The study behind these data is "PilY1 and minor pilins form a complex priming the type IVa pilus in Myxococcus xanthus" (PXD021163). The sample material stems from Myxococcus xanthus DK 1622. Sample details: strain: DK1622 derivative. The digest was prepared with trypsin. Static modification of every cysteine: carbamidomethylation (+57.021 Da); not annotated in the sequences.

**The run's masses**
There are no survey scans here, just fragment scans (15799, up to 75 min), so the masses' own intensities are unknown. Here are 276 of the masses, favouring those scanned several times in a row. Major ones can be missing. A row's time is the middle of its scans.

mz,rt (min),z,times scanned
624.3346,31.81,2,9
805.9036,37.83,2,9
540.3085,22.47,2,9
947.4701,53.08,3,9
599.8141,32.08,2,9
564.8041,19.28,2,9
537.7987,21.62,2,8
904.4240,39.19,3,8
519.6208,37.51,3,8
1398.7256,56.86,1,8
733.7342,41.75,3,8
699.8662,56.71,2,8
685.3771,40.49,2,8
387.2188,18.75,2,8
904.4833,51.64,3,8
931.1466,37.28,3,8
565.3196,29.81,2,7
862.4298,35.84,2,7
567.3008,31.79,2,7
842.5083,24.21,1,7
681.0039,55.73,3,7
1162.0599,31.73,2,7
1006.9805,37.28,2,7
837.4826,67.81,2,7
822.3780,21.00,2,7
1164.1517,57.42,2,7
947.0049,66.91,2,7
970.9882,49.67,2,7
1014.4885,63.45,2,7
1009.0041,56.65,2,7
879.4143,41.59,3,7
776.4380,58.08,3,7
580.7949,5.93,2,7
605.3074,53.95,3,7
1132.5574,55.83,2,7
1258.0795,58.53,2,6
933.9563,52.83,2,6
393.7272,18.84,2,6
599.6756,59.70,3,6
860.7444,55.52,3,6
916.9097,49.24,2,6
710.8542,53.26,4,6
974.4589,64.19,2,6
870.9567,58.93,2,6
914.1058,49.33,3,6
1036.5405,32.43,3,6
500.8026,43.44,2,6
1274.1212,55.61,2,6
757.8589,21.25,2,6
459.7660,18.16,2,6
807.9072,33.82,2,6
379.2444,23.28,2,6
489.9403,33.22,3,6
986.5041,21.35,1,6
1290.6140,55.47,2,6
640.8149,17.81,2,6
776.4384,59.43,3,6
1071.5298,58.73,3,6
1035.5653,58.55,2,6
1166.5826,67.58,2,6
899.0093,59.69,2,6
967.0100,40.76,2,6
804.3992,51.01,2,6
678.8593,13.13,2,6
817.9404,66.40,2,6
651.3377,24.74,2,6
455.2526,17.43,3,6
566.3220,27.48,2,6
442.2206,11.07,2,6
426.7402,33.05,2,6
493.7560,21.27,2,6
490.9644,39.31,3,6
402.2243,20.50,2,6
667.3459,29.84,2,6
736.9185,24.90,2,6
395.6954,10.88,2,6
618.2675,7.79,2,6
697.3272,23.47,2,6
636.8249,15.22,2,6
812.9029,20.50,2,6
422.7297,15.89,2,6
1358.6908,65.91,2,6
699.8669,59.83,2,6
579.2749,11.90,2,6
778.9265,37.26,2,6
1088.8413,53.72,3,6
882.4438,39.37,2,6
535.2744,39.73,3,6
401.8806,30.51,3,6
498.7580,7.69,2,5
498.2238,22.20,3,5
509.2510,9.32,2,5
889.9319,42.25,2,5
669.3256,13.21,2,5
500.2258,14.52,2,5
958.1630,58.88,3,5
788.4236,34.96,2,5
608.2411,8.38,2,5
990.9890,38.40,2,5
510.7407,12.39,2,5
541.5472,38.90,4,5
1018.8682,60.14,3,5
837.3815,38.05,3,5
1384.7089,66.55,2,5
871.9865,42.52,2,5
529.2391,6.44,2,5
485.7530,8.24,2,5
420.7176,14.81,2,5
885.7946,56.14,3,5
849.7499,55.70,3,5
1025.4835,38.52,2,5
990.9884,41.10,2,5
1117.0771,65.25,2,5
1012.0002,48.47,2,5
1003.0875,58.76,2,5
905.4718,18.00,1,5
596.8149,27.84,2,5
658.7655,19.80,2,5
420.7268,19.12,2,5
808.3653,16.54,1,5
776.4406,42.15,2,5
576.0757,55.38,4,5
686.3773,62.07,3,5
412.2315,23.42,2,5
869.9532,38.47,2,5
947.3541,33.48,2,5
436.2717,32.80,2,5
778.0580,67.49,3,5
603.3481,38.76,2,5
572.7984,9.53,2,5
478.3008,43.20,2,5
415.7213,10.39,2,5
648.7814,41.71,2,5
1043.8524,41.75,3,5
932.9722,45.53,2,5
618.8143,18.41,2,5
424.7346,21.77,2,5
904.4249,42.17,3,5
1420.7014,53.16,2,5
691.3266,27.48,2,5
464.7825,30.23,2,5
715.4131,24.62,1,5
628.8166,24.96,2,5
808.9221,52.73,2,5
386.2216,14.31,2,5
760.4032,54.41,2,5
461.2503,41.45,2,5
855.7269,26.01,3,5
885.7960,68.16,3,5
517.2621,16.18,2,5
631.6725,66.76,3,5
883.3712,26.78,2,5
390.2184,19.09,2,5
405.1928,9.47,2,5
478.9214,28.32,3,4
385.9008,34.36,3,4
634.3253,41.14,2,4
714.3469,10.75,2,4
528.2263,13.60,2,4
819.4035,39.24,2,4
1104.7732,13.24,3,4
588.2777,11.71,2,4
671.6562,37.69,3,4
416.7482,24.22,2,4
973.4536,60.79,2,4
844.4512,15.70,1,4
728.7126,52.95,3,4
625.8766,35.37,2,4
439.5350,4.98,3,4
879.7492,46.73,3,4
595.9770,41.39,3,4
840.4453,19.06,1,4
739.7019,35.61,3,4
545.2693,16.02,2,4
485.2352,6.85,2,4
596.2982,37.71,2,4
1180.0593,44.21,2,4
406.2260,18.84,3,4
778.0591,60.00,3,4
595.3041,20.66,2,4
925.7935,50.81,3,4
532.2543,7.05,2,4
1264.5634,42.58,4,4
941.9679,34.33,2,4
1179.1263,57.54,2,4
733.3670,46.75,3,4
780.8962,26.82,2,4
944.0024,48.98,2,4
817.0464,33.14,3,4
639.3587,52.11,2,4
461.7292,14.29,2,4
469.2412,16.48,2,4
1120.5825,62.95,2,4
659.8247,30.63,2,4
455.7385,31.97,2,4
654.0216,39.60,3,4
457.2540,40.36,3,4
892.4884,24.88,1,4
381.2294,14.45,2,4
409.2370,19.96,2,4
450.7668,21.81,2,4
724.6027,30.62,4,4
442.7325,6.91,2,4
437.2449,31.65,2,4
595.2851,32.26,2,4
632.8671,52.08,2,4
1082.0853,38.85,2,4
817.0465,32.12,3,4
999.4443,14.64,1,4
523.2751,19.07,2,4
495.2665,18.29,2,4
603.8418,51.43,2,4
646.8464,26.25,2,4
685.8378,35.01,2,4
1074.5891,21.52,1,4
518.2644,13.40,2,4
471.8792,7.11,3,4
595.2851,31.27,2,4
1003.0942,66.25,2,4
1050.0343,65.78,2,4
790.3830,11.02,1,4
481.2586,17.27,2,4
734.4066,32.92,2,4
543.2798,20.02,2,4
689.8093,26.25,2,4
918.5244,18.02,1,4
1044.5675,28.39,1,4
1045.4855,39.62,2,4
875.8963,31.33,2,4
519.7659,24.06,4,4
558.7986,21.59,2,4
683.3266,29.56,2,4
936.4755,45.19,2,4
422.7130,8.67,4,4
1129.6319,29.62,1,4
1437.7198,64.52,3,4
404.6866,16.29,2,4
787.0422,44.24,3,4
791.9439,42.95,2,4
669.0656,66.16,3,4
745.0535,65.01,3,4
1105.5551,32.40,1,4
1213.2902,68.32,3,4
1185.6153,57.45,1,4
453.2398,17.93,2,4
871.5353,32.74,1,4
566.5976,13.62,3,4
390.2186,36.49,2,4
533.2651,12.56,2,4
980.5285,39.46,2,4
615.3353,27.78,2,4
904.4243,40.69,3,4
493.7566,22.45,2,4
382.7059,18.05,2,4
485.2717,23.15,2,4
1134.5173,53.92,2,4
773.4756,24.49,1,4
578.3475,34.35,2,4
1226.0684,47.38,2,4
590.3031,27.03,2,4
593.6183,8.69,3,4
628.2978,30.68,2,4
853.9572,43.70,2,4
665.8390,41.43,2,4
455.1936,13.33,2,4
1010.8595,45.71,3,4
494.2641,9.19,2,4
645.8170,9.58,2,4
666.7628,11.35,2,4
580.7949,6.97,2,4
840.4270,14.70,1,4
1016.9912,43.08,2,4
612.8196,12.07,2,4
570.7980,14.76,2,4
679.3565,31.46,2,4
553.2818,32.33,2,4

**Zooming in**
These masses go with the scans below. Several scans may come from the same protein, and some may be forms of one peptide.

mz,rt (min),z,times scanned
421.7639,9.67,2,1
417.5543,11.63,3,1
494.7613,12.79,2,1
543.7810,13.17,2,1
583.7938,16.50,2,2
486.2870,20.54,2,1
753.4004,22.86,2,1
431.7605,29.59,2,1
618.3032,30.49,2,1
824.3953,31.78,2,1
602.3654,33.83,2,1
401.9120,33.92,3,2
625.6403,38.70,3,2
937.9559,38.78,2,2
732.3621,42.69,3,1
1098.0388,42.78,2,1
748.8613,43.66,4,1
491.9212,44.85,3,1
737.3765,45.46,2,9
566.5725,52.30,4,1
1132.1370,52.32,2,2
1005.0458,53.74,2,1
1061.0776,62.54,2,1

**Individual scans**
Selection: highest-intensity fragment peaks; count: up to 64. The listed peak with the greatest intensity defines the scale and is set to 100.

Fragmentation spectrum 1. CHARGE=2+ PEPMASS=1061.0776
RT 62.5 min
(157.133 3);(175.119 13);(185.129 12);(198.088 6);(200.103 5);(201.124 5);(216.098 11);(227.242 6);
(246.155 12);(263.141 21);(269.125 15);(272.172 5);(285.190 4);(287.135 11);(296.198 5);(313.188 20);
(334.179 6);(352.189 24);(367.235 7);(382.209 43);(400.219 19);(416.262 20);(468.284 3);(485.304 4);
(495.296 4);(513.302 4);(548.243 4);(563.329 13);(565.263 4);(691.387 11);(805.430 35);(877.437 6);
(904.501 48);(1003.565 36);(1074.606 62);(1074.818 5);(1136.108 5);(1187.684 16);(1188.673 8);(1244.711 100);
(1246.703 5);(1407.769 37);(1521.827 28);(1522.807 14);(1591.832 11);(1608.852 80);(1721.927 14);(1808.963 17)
Peptide call: IAQSISNYGLAVVNQFGLAR (prob. 99%)
Source protein: Alpha-L-glutamate ligases, RimK family (MXAN_3061, Q1D7V4)
Peak labels: 175.119 = y1 +R; 246.155 = y2 +A; 416.262 = y4 +GL; 563.329 = y5 +F; 691.387 = y6 +Q; 805.430 = y7 +N; 904.501 = y8 +V; 1003.565 = y9 +V; 1074.606 = y10 +A; 1187.684 = y11 +L; 1244.711 = y12 +G; 1407.769 = y13 +Y; 1521.827 = y14 +N; 1608.852 = y15 +S; 1721.927 = y16 +I; 1808.963 = y17 +S; 185.129 = b2 +IA; 313.188 = b3 +Q; 400.219 = b4 +S; 513.302 = b5 +I; 877.437 = b8 +SNY; 1591.832 = y15-NH3; 382.209 = b4-H2O; 495.296 = b5-H2O; 157.133 = a2; 285.190 = a3; 485.304 = a5; 198.088 = QS-H2O internal; 200.103 = AQ internal; 201.124 = SI internal; 216.098 = QS internal; 269.125 = AQS-H2O internal; 287.135 = AQS internal

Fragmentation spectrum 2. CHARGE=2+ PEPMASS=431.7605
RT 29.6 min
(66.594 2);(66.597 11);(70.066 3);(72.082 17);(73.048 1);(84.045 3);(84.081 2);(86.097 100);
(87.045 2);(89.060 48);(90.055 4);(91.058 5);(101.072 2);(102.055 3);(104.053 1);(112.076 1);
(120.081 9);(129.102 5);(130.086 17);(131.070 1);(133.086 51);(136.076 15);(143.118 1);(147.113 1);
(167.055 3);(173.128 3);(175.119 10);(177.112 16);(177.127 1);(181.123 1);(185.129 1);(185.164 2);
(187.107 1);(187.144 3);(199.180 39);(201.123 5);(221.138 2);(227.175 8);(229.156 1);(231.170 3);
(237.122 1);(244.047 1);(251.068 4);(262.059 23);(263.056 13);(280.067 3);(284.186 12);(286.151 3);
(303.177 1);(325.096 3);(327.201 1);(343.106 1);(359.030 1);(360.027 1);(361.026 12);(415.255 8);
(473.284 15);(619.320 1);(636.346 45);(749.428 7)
Peptide call: LLYGLQR (prob. 99%)
Source protein: Alginate export domain-containing protein (MXAN_5375, Q1D1E8)
Peak labels: 175.119 = y1 +R; 303.177 = y2 +Q; 473.284 = y4 +GL; 636.346 = y5 +Y; 749.428 = y6 +L; 227.175 = b2 +LL; 286.151 = y2-NH3; 619.320 = y5-NH3; 199.180 = a2; 84.045 = Imm-Q-NH3; 86.097 = Imm-L/I; 101.072 = Imm-Q; 136.076 = Imm-Y

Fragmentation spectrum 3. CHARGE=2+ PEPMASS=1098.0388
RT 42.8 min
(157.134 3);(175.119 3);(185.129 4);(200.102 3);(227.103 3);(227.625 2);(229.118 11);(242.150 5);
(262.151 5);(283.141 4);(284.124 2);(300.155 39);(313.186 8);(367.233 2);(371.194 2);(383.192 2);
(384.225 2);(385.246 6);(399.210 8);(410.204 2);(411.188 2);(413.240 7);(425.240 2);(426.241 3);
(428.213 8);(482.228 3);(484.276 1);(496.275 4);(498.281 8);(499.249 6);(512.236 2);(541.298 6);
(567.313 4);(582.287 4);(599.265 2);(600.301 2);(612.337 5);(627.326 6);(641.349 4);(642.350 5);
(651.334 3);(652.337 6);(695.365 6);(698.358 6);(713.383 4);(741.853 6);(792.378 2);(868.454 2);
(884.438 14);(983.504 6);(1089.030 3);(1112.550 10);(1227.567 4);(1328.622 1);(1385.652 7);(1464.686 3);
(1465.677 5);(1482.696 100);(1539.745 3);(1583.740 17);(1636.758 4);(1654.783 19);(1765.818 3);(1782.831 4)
Peptide call: LDALQATPGTDEVWAEVHSR (prob. 99%)
Source protein: Alginate export domain-containing protein (MXAN_5375, Q1D1E8)
Peak labels: 175.119 = y1 +R; 262.151 = y2 +S; 399.210 = y3 +H; 498.281 = y4 +V; 627.326 = y5 +E; 698.358 = y6 +A; 884.438 = y7 +W; 983.504 = y8 +V; 1112.550 = y9 +E; 1227.567 = y10 +D; 1328.622 = y11 +T; 1385.652 = y12 +G; 1482.696 = y13 +P; 741.853 = y13^2+; 1583.740 = y14 +T; 792.378 = y14^2+; 1654.783 = y15 +A; 1782.831 = y16 +Q; 229.118 = b2 +LD; 300.155 = b3 +A; 413.240 = b4 +L; 541.298 = b5 +Q; 612.337 = b6 +A; 713.383 = b7 +T; 1464.686 = y13-H2O; 1465.677 = y13-NH3; 1636.758 = y15-H2O; 1765.818 = y16-NH3; 385.246 = a4; 1089.030 = p-H2O^2+; 157.134 = AL-CO internal; 185.129 = AL internal; 200.102 = QA internal; 242.150 = LQ internal; 313.186 = ALQ internal; 384.225 = ALQA internal; 428.213 = DALQ internal; 599.265 = PGTDEV internal

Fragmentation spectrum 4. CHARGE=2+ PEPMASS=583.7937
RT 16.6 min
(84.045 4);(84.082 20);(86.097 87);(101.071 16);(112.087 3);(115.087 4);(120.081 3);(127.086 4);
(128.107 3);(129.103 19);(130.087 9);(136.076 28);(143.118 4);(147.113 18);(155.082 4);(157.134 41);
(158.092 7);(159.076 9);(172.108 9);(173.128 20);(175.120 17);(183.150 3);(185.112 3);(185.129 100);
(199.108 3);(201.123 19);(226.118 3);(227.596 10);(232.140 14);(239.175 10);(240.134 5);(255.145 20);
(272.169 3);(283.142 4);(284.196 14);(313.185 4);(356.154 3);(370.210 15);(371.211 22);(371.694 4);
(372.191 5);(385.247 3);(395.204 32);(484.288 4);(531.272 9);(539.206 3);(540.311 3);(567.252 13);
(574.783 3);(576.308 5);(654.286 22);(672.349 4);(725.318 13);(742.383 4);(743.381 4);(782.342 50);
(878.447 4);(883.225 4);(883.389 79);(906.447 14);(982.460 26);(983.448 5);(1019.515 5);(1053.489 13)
Peptide call: IAVTGASGDYGR (prob. 99%)
Source protein: NAD-dependent epimerase/dehydratase domain-containing protein (MXAN_4027, Q1D567)
Peak labels: 175.120 = y1 +R; 232.140 = y2 +G; 395.204 = y3 +Y; 567.252 = y5 +GD; 654.286 = y6 +S; 725.318 = y7 +A; 782.342 = y8 +G; 883.389 = y9 +T; 982.460 = y10 +V; 1053.489 = y11 +A; 185.129 = b2 +IA; 284.196 = b3 +V; 385.247 = b4 +T; 158.092 = y1-NH3; 157.134 = a2; 574.783 = p-H2O^2+; 159.076 = TG internal; 173.128 = VT-CO internal; 201.123 = VT internal; 86.097 = Imm-L/I; 112.087 = Imm-R-NH3; 136.076 = Imm-Y

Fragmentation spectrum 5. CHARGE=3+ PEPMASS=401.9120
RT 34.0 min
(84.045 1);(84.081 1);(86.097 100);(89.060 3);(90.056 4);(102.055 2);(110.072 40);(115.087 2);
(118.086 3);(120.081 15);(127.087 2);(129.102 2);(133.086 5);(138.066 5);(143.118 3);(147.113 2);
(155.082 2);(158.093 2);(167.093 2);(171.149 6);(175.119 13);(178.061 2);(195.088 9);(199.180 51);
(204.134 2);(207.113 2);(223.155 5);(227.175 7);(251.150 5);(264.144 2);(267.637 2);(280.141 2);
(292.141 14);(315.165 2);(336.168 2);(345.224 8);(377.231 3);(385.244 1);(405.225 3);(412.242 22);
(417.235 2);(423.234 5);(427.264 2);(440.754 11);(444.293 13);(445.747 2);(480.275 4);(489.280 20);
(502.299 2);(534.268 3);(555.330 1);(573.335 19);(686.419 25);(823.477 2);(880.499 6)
Peptide call: LIPGHLEVGIR (prob. 99%)
Source protein: Alginate export domain-containing protein (MXAN_5375, Q1D1E8)
Peak labels: 175.119 = y1 +R; 345.224 = y3 +GI; 444.293 = y4 +V; 573.335 = y5 +E; 686.419 = y6 +L; 823.477 = y7 +H; 412.242 = y7^2+; 880.499 = y8 +G; 440.754 = y8^2+; 489.280 = y9^2+ +P; 227.175 = b2 +LI; 158.093 = y1-NH3; 427.264 = y4-NH3; 555.330 = y5-H2O; 480.275 = y9-H2O^2+; 199.180 = a2; 127.087 = PG-CO internal; 155.082 = PG internal; 167.093 = GH-CO internal; 195.088 = GH internal; 223.155 = HL-CO internal; 251.150 = HL internal; 292.141 = PGH internal; 405.225 = IPGH internal; 534.268 = PGHLE internal; 84.045 = Imm-E-H2O; 86.097 = Imm-L/I; 102.055 = Imm-E; 110.072 = Imm-H

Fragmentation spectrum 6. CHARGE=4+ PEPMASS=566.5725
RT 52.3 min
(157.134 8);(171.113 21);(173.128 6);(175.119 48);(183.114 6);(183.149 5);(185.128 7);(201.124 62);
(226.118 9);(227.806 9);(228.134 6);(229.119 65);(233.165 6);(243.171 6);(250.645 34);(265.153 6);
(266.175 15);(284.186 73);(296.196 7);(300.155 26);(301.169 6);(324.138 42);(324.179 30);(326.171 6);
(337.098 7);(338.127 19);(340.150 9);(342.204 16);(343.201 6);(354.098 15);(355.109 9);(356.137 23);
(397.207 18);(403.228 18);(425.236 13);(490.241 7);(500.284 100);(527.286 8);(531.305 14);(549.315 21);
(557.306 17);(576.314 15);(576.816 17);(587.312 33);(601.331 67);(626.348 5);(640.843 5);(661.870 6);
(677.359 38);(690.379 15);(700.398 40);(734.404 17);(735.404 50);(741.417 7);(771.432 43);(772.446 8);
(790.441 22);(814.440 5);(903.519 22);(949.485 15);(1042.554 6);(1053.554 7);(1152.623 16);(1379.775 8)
Peptide call: VEGDVKLPQSVVAGIAVTPLDR (prob. 99%)
Source protein: Outer membrane protein P1 (MXAN_7040, Q1CWS0)
Peak labels: 175.119 = y1 +R; 403.228 = y3 +LD; 500.284 = y4 +P; 250.645 = y4^2+; 601.331 = y5 +T; 301.169 = y5^2+; 700.398 = y6 +V; 771.432 = y7 +A; 229.119 = b2 +VE; 741.417 = b7; 1053.554 = b10 +PQS; 527.286 = b10^2+; 1152.623 = b11 +V; 576.816 = b11^2+; 626.348 = b12^2+ +V; 661.870 = b13^2+ +A; 690.379 = b14^2+ +G; 949.485 = b9-NH3; 201.124 = a2; 157.134 = IA-CO internal; 171.113 = VA internal; 185.128 = IA internal; 226.118 = PQ internal; 228.134 = VAG internal; 326.171 = PLD internal

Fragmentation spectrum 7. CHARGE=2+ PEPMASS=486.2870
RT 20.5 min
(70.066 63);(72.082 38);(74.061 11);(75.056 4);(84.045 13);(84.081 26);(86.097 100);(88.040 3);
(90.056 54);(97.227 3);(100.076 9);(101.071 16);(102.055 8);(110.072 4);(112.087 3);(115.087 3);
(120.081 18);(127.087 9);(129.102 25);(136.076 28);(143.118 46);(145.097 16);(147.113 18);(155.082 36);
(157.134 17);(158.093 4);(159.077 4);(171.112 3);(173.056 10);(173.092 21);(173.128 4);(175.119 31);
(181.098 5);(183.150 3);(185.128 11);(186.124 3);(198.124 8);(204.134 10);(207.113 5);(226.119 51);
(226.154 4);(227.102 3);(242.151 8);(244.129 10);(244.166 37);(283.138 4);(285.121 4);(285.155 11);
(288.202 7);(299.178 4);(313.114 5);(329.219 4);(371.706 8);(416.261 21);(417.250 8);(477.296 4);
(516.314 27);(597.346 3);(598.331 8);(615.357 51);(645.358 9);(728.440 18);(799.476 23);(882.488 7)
Peptide call: ATALQAGLAR (prob. 99%)
Source protein: Permease (MXAN_1604, Q1DBW7)
Peak labels: 175.119 = y1 +R; 416.261 = y4 +GLA; 615.357 = y6 +QA; 728.440 = y7 +L; 799.476 = y8 +A; 173.092 = b2 +AT; 244.129 = b3 +A; 158.093 = y1-NH3; 598.331 = y6-NH3; 155.082 = b2-H2O; 226.119 = b3-H2O; 145.097 = a2; 242.151 = AGL internal; 74.061 = Imm-T; 84.045 = Imm-Q-NH3; 86.097 = Imm-L/I; 101.071 = Imm-Q; 112.087 = Imm-R-NH3

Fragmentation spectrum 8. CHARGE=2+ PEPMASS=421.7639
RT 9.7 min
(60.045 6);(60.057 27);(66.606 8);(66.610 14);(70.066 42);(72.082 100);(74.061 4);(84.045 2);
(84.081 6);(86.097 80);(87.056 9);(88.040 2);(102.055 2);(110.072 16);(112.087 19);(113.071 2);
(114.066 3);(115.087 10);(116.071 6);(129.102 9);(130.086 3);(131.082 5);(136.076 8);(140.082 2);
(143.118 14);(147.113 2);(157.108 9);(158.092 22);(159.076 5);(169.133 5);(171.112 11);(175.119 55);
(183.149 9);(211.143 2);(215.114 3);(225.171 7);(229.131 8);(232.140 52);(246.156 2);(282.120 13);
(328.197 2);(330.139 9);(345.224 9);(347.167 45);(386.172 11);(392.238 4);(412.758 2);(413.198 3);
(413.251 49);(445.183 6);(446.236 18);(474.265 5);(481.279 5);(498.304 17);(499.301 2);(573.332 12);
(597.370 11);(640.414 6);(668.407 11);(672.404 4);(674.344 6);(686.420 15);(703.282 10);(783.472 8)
Peptide call: RLVEVAR (prob. 99%)
Source protein: Alpha-L-glutamate ligases, RimK family (MXAN_3061, Q1D7V4)
Peak labels: 175.119 = y1 +R; 246.156 = y2 +A; 345.224 = y3 +V; 474.265 = y4 +E; 573.332 = y5 +V; 686.420 = y6 +L; 498.304 = b4; 597.370 = b5 +V; 668.407 = b6 +A; 157.108 = y1-H2O; 158.092 = y1-NH3; 229.131 = y2-NH3; 328.197 = y3-NH3; 481.279 = b4-NH3; 640.414 = a6; 412.758 = p-H2O^2+; 413.251 = p-NH3^2+; 143.118 = VA-CO internal; 171.112 = VA internal; 72.082 = Imm-V; 84.045 = Imm-E-H2O; 86.097 = Imm-L/I; 102.055 = Imm-E; 112.087 = Imm-R-NH3

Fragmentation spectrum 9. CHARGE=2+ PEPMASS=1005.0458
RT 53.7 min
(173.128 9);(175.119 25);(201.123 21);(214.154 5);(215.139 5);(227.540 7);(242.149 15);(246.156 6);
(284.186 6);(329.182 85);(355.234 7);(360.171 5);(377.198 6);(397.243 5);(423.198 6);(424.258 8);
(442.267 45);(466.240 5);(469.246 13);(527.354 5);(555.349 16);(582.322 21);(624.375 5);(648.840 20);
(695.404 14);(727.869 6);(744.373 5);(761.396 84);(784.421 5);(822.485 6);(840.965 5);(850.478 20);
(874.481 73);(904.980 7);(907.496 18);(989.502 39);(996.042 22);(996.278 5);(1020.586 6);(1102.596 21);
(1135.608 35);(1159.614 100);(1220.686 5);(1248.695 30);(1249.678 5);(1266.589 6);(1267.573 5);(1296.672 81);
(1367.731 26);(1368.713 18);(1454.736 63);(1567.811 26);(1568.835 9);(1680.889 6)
Peptide call: SLQLLSAHGIDIPSTVMAR (prob. 99%)
Source protein: Alpha-L-glutamate ligases, RimK family (MXAN_3061, Q1D7V4)
Peak labels: 175.119 = y1 +R; 246.156 = y2 +A; 377.198 = y3 +M; 761.396 = y7; 874.481 = y8 +I; 989.502 = y9 +D; 1102.596 = y10 +I; 1159.614 = y11 +G; 1296.672 = y12 +H; 648.840 = y12^2+; 1367.731 = y13 +A; 1454.736 = y14 +S; 727.869 = y14^2+; 1567.811 = y15 +L; 784.421 = y15^2+; 1680.889 = y16 +L; 840.965 = y16^2+; 904.980 = y17^2+ +Q; 201.123 = b2 +SL; 329.182 = b3 +Q; 442.267 = b4 +L; 555.349 = b5 +L; 850.478 = b8 +SAH; 907.496 = b9 +G; 1020.586 = b10 +I; 1135.608 = b11 +D; 1248.695 = b12 +I; 360.171 = y3-NH3; 744.373 = y7-NH3; 424.258 = b4-H2O; 624.375 = b6-H2O; 695.404 = b7-H2O; 173.128 = a2; 527.354 = a5; 822.485 = a8; 996.042 = p-H2O^2+; 214.154 = LQ-CO internal; 242.149 = LQ internal; 355.234 = LQL internal; 423.198 = HGID internal

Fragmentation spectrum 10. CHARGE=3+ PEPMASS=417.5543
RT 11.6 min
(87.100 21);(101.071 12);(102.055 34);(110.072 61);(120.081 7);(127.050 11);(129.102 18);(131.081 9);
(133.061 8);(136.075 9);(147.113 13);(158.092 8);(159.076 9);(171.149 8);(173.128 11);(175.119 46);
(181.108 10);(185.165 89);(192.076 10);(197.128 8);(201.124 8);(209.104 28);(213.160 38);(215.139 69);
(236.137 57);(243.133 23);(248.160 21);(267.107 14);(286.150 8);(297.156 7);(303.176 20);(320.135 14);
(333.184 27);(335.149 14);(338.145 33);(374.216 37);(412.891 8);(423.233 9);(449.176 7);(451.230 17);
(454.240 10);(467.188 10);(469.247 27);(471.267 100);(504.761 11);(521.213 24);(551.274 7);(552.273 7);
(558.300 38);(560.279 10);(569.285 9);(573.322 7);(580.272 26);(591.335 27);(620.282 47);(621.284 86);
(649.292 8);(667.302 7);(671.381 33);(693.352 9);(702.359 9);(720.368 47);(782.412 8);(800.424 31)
Peptide call: LEAHELSPAQR (prob. 99%)
Source protein: Alpha-L-glutamate ligases, RimK family (MXAN_3061, Q1D7V4)
Peak labels: 175.119 = y1 +R; 303.176 = y2 +Q; 374.216 = y3 +A; 471.267 = y4 +P; 236.137 = y4^2+; 558.300 = y5 +S; 671.381 = y6 +L; 800.424 = y7 +E; 469.247 = y8^2+ +H; 504.761 = y9^2+ +A; 569.285 = y10^2+ +E; 243.133 = b2 +LE; 451.230 = b4 +AH; 580.272 = b5 +E; 693.352 = b6 +L; 158.092 = y1-NH3; 286.150 = y2-NH3; 454.240 = y4-NH3; 782.412 = y7-H2O; 560.279 = y10-H2O^2+; 215.139 = a2; 423.233 = a4; 552.273 = a5; 173.128 = LS-CO internal; 181.108 = AH-CO internal; 201.124 = LS internal; 209.104 = AH internal; 267.107 = HE internal; 297.156 = PAQ internal; 320.135 = EAH-H2O internal; 338.145 = EAH internal; 467.188 = EAHE internal; 101.071 = Imm-Q; 102.055 = Imm-E; 110.072 = Imm-H

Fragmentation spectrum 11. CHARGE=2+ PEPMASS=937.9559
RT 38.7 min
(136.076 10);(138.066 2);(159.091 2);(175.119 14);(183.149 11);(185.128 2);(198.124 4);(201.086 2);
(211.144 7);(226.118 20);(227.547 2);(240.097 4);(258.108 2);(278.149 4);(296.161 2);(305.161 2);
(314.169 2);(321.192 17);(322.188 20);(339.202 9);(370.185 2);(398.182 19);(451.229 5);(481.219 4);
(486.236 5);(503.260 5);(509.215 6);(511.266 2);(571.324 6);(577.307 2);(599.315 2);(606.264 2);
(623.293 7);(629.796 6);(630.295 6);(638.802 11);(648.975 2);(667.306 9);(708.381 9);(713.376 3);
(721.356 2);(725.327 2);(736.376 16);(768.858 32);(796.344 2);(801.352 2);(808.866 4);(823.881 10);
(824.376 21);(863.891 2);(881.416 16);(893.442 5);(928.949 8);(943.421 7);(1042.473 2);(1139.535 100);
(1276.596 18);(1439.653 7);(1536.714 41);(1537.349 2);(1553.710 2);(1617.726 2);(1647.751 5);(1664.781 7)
Peptide call: LPQPYHPVFESEEFR (prob. 99%)
Source protein: Iron ABC transporter (MXAN_6081, Q1CZF7)
Peak labels: 175.119 = y1 +R; 322.188 = y2 +F; 451.229 = y3 +E; 667.306 = y5 +SE; 796.344 = y6 +E; 943.421 = y7 +F; 1042.473 = y8 +V; 1139.535 = y9 +P; 1276.596 = y10 +H; 638.802 = y10^2+; 1439.653 = y11 +Y; 1536.714 = y12 +P; 768.858 = y12^2+; 1664.781 = y13 +Q; 881.416 = y14^2+ +P; 211.144 = b2 +LP; 339.202 = b3 +Q; 599.315 = b5 +PY; 736.376 = b6 +H; 1553.710 = b13; 305.161 = y2-NH3; 629.796 = y10-H2O^2+; 630.295 = y10-NH3^2+; 1647.751 = y13-NH3; 823.881 = y13-H2O^2+; 824.376 = y13-NH3^2+; 321.192 = b3-H2O; 183.149 = a2; 571.324 = a5; 708.381 = a6; 928.949 = p-H2O^2+; 198.124 = PQ-CO internal; 226.118 = PQ internal; 398.182 = PYH internal; 486.236 = PQPY internal; 623.293 = PQPYH internal; 136.076 = Imm-Y

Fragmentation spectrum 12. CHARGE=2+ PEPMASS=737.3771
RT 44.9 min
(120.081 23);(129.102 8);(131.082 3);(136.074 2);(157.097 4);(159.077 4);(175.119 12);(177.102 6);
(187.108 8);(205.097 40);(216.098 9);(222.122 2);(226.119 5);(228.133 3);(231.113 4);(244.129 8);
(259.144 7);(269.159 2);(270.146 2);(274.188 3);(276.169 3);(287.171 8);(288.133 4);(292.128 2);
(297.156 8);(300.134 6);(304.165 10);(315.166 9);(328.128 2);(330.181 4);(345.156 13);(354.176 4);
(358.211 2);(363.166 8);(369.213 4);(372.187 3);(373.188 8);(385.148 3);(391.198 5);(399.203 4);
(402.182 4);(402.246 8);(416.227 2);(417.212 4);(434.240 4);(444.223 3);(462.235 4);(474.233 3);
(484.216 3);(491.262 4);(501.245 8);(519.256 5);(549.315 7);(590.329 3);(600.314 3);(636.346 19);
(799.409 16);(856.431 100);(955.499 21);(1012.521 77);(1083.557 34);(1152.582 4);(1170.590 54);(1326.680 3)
Peptide call: FGVSAGVGYSFGAVR (prob. 99%)
Source protein: Outer membrane protein P1 (MXAN_7040, Q1CWS0)
Peak labels: 175.119 = y1 +R; 274.188 = y2 +V; 402.246 = y4 +GA; 549.315 = y5 +F; 636.346 = y6 +S; 799.409 = y7 +Y; 856.431 = y8 +G; 955.499 = y9 +V; 1012.521 = y10 +G; 1083.557 = y11 +A; 1170.590 = y12 +S; 1326.680 = y14 +GV; 205.097 = b2 +FG; 304.165 = b3 +V; 391.198 = b4 +S; 462.235 = b5 +A; 519.256 = b6 +G; 1152.582 = y12-H2O; 373.188 = b4-H2O; 444.223 = b5-H2O; 501.245 = b6-H2O; 600.314 = b7-H2O; 177.102 = a2; 276.169 = a3; 434.240 = a5; 491.262 = a6; 129.102 = GV-CO internal; 131.082 = SA-CO internal; 157.097 = GV internal; 159.077 = SA internal; 187.108 = VS internal; 216.098 = SAG internal; 226.119 = GVS-H2O internal; 228.133 = AGV internal; 244.129 = GVS internal; 292.128 = SFG internal; 315.166 = GVSA internal; 363.166 = SFGA internal; 120.081 = Imm-F; 136.074 = Imm-Y

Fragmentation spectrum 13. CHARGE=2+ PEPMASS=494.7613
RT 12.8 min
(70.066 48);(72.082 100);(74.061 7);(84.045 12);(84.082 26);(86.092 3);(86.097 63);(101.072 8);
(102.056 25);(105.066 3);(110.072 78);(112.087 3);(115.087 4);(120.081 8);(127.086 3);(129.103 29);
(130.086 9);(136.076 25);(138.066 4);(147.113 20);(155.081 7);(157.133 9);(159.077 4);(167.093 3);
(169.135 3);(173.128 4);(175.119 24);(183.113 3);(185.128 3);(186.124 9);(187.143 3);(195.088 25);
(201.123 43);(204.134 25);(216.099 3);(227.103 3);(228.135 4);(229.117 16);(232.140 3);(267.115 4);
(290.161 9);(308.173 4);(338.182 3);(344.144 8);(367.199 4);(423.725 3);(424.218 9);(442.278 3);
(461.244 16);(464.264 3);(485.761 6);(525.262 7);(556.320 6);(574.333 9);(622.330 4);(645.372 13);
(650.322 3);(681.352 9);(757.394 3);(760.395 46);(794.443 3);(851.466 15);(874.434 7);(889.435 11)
Peptide call: HGLGVTGYGK (prob. 90%)
Source protein: Signal peptidase I (lepB, Q1D6M0)
Peak labels: 147.113 = y1 +K; 204.134 = y2 +G; 367.199 = y3 +Y; 424.218 = y4 +G; 525.262 = y5 +T; 681.352 = y7 +GV; 794.443 = y8 +L; 851.466 = y9 +G; 195.088 = b2 +HG; 308.173 = b3 +L; 464.264 = b5 +GV; 622.330 = b7 +TG; 129.103 = y1-H2O; 130.086 = y1-NH3; 186.124 = y2-H2O; 290.161 = b3-H2O; 167.093 = a2; 485.761 = p-H2O^2+; 159.077 = TG internal; 173.128 = VT-CO internal; 183.113 = VT-H2O internal; 201.123 = VT internal; 228.135 = GLG internal; 72.082 = Imm-V; 74.061 = Imm-T; 84.082 = Imm-K-NH3; 86.097 = Imm-L/I; 110.072 = Imm-H; 136.076 = Imm-Y
Likely also present: VEDALNATR, 2+, precursor 494.76. Ions: 175.119 = y1; 229.117 = b2; 344.144 = b3; 461.244 = y4; 574.333 = y5; 645.372 = y6; 760.395 = y7; 889.435 = y8

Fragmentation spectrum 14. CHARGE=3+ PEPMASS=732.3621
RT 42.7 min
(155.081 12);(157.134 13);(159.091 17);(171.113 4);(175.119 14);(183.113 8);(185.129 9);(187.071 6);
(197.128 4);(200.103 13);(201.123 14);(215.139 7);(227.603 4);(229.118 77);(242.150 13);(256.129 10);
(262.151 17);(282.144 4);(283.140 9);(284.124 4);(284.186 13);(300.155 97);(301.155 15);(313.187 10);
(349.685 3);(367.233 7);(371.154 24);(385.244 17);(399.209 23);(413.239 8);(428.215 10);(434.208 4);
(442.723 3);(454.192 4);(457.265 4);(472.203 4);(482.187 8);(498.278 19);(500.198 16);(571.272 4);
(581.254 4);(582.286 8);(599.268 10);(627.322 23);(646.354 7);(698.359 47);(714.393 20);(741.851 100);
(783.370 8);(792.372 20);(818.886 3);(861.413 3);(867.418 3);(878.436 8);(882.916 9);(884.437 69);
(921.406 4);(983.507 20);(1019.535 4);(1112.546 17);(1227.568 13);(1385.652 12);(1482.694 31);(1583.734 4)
Same neutral mass as scan 3, in a different charge state and at about the same time. The peaks in common include that scan's y8, y9, y10, y12, y13, y13^2+, y14 and y14^2+.
Peptide call: LDALQATPGTDEVWAEVHSR (prob. 99%)
Source protein: Alginate export domain-containing protein (MXAN_5375, Q1D1E8)
Peak labels: 175.119 = y1 +R; 262.151 = y2 +S; 399.209 = y3 +H; 498.278 = y4 +V; 627.322 = y5 +E; 698.359 = y6 +A; 349.685 = y6^2+; 884.437 = y7 +W; 442.723 = y7^2+; 983.507 = y8 +V; 1112.546 = y9 +E; 1227.568 = y10 +D; 1385.652 = y12 +GT; 1482.694 = y13 +P; 741.851 = y13^2+; 1583.734 = y14 +T; 792.372 = y14^2+; 229.118 = b2 +LD; 300.155 = b3 +A; 413.239 = b4 +L; 867.418 = y7-NH3; 434.208 = y7-NH3^2+; 783.370 = y14-H2O^2+; 818.886 = y15-H2O^2+; 882.916 = y16-H2O^2+; 282.144 = b3-H2O; 201.123 = a2; 385.244 = a4; 155.081 = PG internal; 157.134 = AL-CO internal; 185.129 = AL internal; 187.071 = DA internal; 200.103 = QA internal; 242.150 = LQ internal; 256.129 = TPG internal; 313.187 = ALQ internal; 371.154 = PGTD internal; 428.215 = DALQ internal; 500.198 = PGTDE internal; 599.268 = PGTDEV internal; 159.091 = Imm-W

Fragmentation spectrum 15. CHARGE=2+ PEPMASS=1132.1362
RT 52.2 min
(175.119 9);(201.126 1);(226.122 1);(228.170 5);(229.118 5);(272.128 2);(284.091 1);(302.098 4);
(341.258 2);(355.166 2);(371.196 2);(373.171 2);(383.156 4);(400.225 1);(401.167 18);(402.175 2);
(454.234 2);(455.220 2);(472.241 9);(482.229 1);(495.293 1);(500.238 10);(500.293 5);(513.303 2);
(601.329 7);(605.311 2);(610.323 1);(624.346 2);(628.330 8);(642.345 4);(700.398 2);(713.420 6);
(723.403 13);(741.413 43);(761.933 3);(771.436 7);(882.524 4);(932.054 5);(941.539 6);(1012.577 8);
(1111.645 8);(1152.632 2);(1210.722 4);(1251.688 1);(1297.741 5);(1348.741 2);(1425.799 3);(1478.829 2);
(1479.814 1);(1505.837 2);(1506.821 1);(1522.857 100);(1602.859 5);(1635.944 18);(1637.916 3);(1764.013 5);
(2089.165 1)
The same neutral mass as scan 6, in a different charge state and at about the same time. The peaks in common include scan 6's b2, b7, b11, y1, y5, y6 and y7.
Peptide call: VEGDVKLPQSVVAGIAVTPLDR (prob. 99%)
Source protein: Outer membrane protein P1 (MXAN_7040, Q1CWS0)
Peak labels: 175.119 = y1 +R; 601.329 = y5; 700.398 = y6 +V; 771.436 = y7 +A; 941.539 = y9 +GI; 1012.577 = y10 +A; 1111.645 = y11 +V; 1210.722 = y12 +V; 1297.741 = y13 +S; 1425.799 = y14 +Q; 1522.857 = y15 +P; 761.933 = y15^2+; 1635.944 = y16 +L; 882.524 = y17^2+ +K; 932.054 = y18^2+ +V; 229.118 = b2 +VE; 401.167 = b4 +GD; 500.238 = b5 +V; 628.330 = b6 +K; 741.413 = b7 +L; 1152.632 = b11; 1251.688 = b12 +V; 2089.165 = b21; 1505.837 = y15-NH3; 383.156 = b4-H2O; 482.229 = b5-H2O; 610.323 = b6-H2O; 723.403 = b7-H2O; 201.126 = a2; 373.171 = a4; 472.241 = a5; 713.420 = a7; 228.170 = VK internal; 302.098 = EGD internal

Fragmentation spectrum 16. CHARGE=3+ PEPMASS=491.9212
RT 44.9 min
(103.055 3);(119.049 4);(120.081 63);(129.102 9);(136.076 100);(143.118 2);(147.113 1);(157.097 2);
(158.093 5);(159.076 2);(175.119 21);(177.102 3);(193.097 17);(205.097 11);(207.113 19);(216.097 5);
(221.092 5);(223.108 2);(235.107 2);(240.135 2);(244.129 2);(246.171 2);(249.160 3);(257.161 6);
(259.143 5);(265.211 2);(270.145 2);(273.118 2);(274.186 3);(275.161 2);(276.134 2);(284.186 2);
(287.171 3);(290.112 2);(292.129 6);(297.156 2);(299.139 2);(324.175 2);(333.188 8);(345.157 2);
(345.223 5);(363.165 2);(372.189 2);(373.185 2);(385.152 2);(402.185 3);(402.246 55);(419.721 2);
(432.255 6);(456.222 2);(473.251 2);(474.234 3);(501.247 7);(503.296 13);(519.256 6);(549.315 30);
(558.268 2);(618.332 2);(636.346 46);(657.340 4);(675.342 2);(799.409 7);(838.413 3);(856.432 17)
The same neutral mass as scan 12, at another charge and at about the same time. The peaks in common include scan 12's b6, y1, y2, y4, y5, y6, y7 and y8.
Peptide call: FGVSAGVGYSFGAVR (prob. 99%)
Source protein: Outer membrane protein P1 (MXAN_7040, Q1CWS0)
Peak labels: 175.119 = y1 +R; 274.186 = y2 +V; 345.223 = y3 +A; 402.246 = y4 +G; 549.315 = y5 +F; 275.161 = y5^2+; 636.346 = y6 +S; 799.409 = y7 +Y; 856.432 = y8 +G; 205.097 = b2 +FG; 519.256 = b6; 675.342 = b8 +VG; 838.413 = b9 +Y; 158.093 = y1-NH3; 257.161 = y2-NH3; 373.185 = b4-H2O; 501.247 = b6-H2O; 657.340 = b8-H2O; 177.102 = a2; 129.102 = GV-CO internal; 157.097 = GV internal; 159.076 = SA internal; 193.097 = GY-CO internal; 207.113 = SF-CO internal; 216.097 = SAG internal; 221.092 = GY internal; 235.107 = SF internal; 244.129 = GVS internal; 276.134 = FGA internal; 363.165 = SFGA internal; 120.081 = Imm-F; 136.076 = Imm-Y
Likely also present: GAYYLADTLAVSAR, 3+, precursor 490.92. Ions: 292.129 = b3; 333.188 = y3; 432.255 = y4; 503.296 = y5

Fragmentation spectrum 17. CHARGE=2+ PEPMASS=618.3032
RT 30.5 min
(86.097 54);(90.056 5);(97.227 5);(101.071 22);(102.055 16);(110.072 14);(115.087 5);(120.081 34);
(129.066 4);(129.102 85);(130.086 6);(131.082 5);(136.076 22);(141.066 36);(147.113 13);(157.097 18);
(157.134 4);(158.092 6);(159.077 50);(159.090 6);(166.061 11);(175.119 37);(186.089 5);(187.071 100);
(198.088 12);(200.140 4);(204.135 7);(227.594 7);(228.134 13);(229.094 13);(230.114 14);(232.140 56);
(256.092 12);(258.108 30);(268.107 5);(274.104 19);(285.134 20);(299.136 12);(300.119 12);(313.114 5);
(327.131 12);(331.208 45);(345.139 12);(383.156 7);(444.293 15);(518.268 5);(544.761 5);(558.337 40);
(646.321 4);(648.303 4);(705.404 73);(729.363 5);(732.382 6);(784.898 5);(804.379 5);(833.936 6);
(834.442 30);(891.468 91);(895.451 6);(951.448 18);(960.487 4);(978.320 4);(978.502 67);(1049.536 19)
Peptide call: ADASGEFNIVGR (prob. 99%)
Source protein: NAD-dependent epimerase/dehydratase domain-containing protein (MXAN_4027, Q1D567)
Peak labels: 175.119 = y1 +R; 232.140 = y2 +G; 331.208 = y3 +V; 444.293 = y4 +I; 558.337 = y5 +N; 705.404 = y6 +F; 834.442 = y7 +E; 891.468 = y8 +G; 978.502 = y9 +S; 1049.536 = y10 +A; 187.071 = b2 +AD; 258.108 = b3 +A; 345.139 = b4 +S; 158.092 = y1-NH3; 960.487 = y9-H2O; 327.131 = b4-H2O; 159.077 = a2; 230.114 = a3; 129.102 = VG-CO internal; 157.097 = VG internal; 200.140 = NI-CO internal; 228.134 = NI internal; 256.092 = DAS-H2O internal; 274.104 = DAS internal; 86.097 = Imm-L/I; 102.055 = Imm-E; 120.081 = Imm-F

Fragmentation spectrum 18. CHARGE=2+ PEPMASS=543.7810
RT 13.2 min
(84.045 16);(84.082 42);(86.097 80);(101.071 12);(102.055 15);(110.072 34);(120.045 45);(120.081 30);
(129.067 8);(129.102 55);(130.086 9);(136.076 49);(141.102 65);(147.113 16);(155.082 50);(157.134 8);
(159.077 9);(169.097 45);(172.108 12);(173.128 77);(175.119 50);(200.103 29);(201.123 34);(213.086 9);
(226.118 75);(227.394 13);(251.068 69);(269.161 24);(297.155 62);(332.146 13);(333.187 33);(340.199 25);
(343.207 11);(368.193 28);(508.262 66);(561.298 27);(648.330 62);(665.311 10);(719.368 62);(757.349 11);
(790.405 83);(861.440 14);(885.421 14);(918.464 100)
Peptide call: APGAAASLDSAR (prob. 99%)
Source protein: histidine kinase (MXAN_7206, Q1CWA4)
Peak labels: 175.119 = y1 +R; 333.187 = y3 +SA; 561.298 = y5 +LD; 648.330 = y6 +S; 719.368 = y7 +A; 790.405 = y8 +A; 861.440 = y9 +A; 918.464 = y10 +G; 508.262 = y11^2+ +P; 169.097 = b2 +AP; 226.118 = b3 +G; 297.155 = b4 +A; 368.193 = b5 +A; 141.102 = a2; 269.161 = a4; 340.199 = a5; 101.071 = GA-CO internal; 129.067 = GA internal; 155.082 = PG internal; 159.077 = AS internal; 173.128 = SL-CO internal; 200.103 = GAA internal; 201.123 = SL internal; 86.097 = Imm-L/I

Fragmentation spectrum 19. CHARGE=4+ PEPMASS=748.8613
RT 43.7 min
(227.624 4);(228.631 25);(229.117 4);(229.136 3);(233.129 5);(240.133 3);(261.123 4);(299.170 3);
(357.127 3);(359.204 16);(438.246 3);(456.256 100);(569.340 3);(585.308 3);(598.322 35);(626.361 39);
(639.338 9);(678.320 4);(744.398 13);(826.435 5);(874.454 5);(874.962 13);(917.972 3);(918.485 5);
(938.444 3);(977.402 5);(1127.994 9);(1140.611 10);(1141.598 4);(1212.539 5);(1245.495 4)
Peptide call: EKGFEGMDTYSPYPLHGGSEALGLPPSR (prob. 90%)
Source protein: Iron ABC transporter (MXAN_6081, Q1CZF7)
Peak labels: 359.204 = y3 +PSR; 456.256 = y4 +P; 228.631 = y4^2+; 569.340 = y5 +L; 626.361 = y6 +G; 1140.611 = y12; 639.338 = y13^2+ +H; 744.398 = y15^2+ +PL; 874.454 = y17^2+ +PY; 917.972 = y18^2+ +S; 1245.495 = b11; 1212.539 = b23^2+; 438.246 = y4-H2O; 240.133 = b2-H2O; 977.402 = b9-H2O; 233.129 = PY-CO internal; 261.123 = PY internal

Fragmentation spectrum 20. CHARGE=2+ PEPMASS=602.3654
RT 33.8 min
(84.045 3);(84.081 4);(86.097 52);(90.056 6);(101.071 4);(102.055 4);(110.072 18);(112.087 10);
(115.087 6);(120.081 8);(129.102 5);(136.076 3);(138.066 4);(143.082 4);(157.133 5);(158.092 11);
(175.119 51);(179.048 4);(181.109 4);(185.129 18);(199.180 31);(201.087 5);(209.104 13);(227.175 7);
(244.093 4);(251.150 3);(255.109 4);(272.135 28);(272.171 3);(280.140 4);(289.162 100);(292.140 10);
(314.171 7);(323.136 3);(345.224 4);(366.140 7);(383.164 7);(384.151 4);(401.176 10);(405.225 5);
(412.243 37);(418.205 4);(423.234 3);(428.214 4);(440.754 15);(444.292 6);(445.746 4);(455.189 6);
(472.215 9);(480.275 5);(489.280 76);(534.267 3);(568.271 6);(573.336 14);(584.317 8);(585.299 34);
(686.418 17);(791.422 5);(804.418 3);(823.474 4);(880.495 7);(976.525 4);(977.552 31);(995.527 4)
The same neutral mass as scan 5, in a different charge state and at about the same time. The peaks in common include that scan's y4, y5, y6, y7, y7^2+, y8, y8^2+ and y9^2+.
Peptide call: LIPGHLEVGIR (prob. 99%)
Source protein: Alginate export domain-containing protein (MXAN_5375, Q1D1E8)
Peak labels: 175.119 = y1 +R; 345.224 = y3 +GI; 444.292 = y4 +V; 573.336 = y5 +E; 686.418 = y6 +L; 823.474 = y7 +H; 412.243 = y7^2+; 880.495 = y8 +G; 440.754 = y8^2+; 977.552 = y9 +P; 489.280 = y9^2+; 227.175 = b2 +LI; 158.092 = y1-NH3; 480.275 = y9-H2O^2+; 199.180 = a2; 251.150 = HL internal; 292.140 = PGH internal; 405.225 = IPGH internal; 534.267 = PGHLE internal; 84.045 = Imm-E-H2O; 86.097 = Imm-L/I; 102.055 = Imm-E; 110.072 = Imm-H; 112.087 = Imm-R-NH3

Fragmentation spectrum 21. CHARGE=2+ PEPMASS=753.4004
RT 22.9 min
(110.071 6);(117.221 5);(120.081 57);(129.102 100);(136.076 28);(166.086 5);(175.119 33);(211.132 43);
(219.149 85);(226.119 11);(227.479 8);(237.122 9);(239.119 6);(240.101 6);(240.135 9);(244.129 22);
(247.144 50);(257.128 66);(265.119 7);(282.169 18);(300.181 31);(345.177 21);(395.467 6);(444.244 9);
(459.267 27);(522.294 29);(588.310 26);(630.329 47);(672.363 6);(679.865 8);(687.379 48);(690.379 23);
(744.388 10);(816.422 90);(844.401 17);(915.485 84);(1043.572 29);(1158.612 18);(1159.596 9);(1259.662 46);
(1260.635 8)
Peptide call: FVTDKVEVEGQVR (prob. 99%)
Source protein: NAD-dependent epimerase/dehydratase domain-containing protein (MXAN_4027, Q1D567)
Peak labels: 175.119 = y1 +R; 459.267 = y4 +GQV; 588.310 = y5 +E; 687.379 = y6 +V; 816.422 = y7 +E; 915.485 = y8 +V; 1043.572 = y9 +K; 522.294 = y9^2+; 1158.612 = y10 +D; 1259.662 = y11 +T; 630.329 = y11^2+; 679.865 = y12^2+ +V; 247.144 = b2 +FV; 690.379 = b6; 672.363 = b6-H2O; 219.149 = a2; 744.388 = p-H2O^2+; 244.129 = DK internal; 345.177 = TDK internal; 444.244 = VTDK internal; 120.081 = Imm-F

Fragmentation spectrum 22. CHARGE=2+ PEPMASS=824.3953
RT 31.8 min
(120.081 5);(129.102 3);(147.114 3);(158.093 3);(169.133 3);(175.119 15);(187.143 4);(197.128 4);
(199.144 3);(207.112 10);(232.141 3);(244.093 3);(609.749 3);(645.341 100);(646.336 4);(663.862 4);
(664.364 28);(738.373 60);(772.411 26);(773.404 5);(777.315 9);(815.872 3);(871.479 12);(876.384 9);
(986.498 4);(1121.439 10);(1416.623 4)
Peptide call: GDADFRDVPPAFQGR (prob. 99%)
Source protein: Outer membrane protein P1 (MXAN_7040, Q1CWS0)
Peak labels: 175.119 = y1 +R; 232.141 = y2 +G; 772.411 = y7; 871.479 = y8 +V; 986.498 = y9 +D; 645.341 = y11^2+ +FR; 738.373 = y13^2+ +AD; 244.093 = b3 +GDA; 777.315 = b7; 876.384 = b8 +V; 158.093 = y1-NH3; 169.133 = VP-CO internal; 197.128 = VP internal; 120.081 = Imm-F

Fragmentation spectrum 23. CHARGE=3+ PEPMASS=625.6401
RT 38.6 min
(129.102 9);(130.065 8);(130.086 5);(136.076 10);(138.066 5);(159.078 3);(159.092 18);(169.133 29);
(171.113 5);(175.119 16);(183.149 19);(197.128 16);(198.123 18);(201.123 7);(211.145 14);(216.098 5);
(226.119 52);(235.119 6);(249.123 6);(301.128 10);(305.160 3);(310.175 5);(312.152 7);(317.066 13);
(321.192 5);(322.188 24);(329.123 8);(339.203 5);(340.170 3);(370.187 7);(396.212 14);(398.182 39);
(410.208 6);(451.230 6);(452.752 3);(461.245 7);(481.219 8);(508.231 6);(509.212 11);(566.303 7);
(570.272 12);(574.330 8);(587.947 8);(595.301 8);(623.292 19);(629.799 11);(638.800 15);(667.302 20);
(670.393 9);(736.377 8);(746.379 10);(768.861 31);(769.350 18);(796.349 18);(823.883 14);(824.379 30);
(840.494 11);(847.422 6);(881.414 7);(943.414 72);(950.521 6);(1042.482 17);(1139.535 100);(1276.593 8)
Same neutral mass as scan 11, at another charge and at about the same time. Recurring here: that scan's y6, y7, y8, y9, y10, y10^2+, y12^2+ and y14^2+.
Peptide call: LPQPYHPVFESEEFR (prob. 99%)
Source protein: Iron ABC transporter (MXAN_6081, Q1CZF7)
Peak labels: 175.119 = y1 +R; 322.188 = y2 +F; 451.230 = y3 +E; 226.119 = y3^2+; 667.302 = y5 +SE; 796.349 = y6 +E; 943.414 = y7 +F; 1042.482 = y8 +V; 1139.535 = y9 +P; 570.272 = y9^2+; 1276.593 = y10 +H; 638.800 = y10^2+; 768.861 = y12^2+ +PY; 881.414 = y14^2+ +PQ; 587.947 = y14^3+; 211.145 = b2 +LP; 339.203 = b3 +Q; 736.377 = b6 +PYH; 305.160 = y2-NH3; 629.799 = y10-H2O^2+; 823.883 = y13-H2O^2+; 824.379 = y13-NH3^2+; 321.192 = b3-H2O; 183.149 = a2; 169.133 = PV-CO internal; 197.128 = PV internal; 235.119 = HP internal; 301.128 = YH internal; 398.182 = PYH internal; 623.292 = PQPYH internal; 136.076 = Imm-Y

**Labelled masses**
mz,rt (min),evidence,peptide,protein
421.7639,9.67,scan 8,RLVEVAR,"Alpha-L-glutamate ligases, RimK family (Q1D7V4)"
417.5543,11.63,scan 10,LEAHELSPAQR,"Alpha-L-glutamate ligases, RimK family (Q1D7V4)"
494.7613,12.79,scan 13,HGLGVTGYGK,lepB
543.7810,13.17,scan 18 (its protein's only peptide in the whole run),APGAAASLDSAR,histidine kinase (Q1CWA4) (rests on one peptide)
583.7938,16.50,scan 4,IAVTGASGDYGR,NAD-dependent epimerase/dehydratase domain-containing protein (Q1D567)
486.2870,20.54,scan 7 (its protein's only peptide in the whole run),ATALQAGLAR,Permease (Q1DBW7) (rests on one peptide)
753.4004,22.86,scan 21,FVTDKVEVEGQVR,NAD-dependent epimerase/dehydratase domain-containing protein (Q1D567)
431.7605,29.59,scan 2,LLYGLQR,Alginate export domain-containing protein (Q1D1E8)
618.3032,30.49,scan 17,ADASGEFNIVGR,NAD-dependent epimerase/dehydratase domain-containing protein (Q1D567)
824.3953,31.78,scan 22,GDADFRDVPPAFQGR,Outer membrane protein P1 (Q1CWS0)
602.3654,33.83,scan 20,LIPGHLEVGIR,Alginate export domain-containing protein (Q1D1E8)
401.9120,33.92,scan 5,LIPGHLEVGIR,Alginate export domain-containing protein (Q1D1E8)
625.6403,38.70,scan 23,LPQPYHPVFESEEFR,Iron ABC transporter (Q1CZF7)
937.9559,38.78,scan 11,LPQPYHPVFESEEFR,Iron ABC transporter (Q1CZF7)
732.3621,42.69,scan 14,LDALQATPGTDEVWAEVHSR,Alginate export domain-containing protein (Q1D1E8)
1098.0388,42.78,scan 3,LDALQATPGTDEVWAEVHSR,Alginate export domain-containing protein (Q1D1E8)
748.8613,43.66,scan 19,EKGFEGMDTYSPYPLHGGSEALGLPPSR,Iron ABC transporter (Q1CZF7)
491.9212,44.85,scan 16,FGVSAGVGYSFGAVR,Outer membrane protein P1 (Q1CWS0)
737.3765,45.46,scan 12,FGVSAGVGYSFGAVR,Outer membrane protein P1 (Q1CWS0)
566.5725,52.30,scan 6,VEGDVKLPQSVVAGIAVTPLDR,Outer membrane protein P1 (Q1CWS0)
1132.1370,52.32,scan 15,VEGDVKLPQSVVAGIAVTPLDR,Outer membrane protein P1 (Q1CWS0)
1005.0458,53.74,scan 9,SLQLLSAHGIDIPSTVMAR,"Alpha-L-glutamate ligases, RimK family (Q1D7V4)"
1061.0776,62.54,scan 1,IAQSISNYGLAVVNQFGLAR,"Alpha-L-glutamate ligases, RimK family (Q1D7V4)"

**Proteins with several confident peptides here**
- Scans 1, 8, 9 and 10: 4 peptides of Alpha-L-glutamate ligases, RimK family (MXAN_3061, Q1D7V4). These scans cover residues 17-23, 65-84, 103-121 and 219-229 of its 333 residues.
- Scans 2, 3, 5, 14 and 20: 3 peptides of Alginate export domain-containing protein (MXAN_5375, Q1D1E8). These scans cover residues 88-107, 215-225 and 468-474 of its 514 residues.
- Scans 4, 17 and 21: 3 peptides of NAD-dependent epimerase/dehydratase domain-containing protein (MXAN_4027, Q1D567). These scans cover residues 13-24, 152-164 and 229-240 of its 320 residues.
- Scans 6, 12, 15, 16 and 22: 3 peptides of Outer membrane protein P1 (MXAN_7040, Q1CWS0). These scans cover residues 221-235, 241-262 and 344-358 of its 397 residues.
- Scans 11, 19 and 23: 2 peptides of Iron ABC transporter (MXAN_6081, Q1CZF7). These scans cover residues 29-56 and 125-139 of its 181 residues.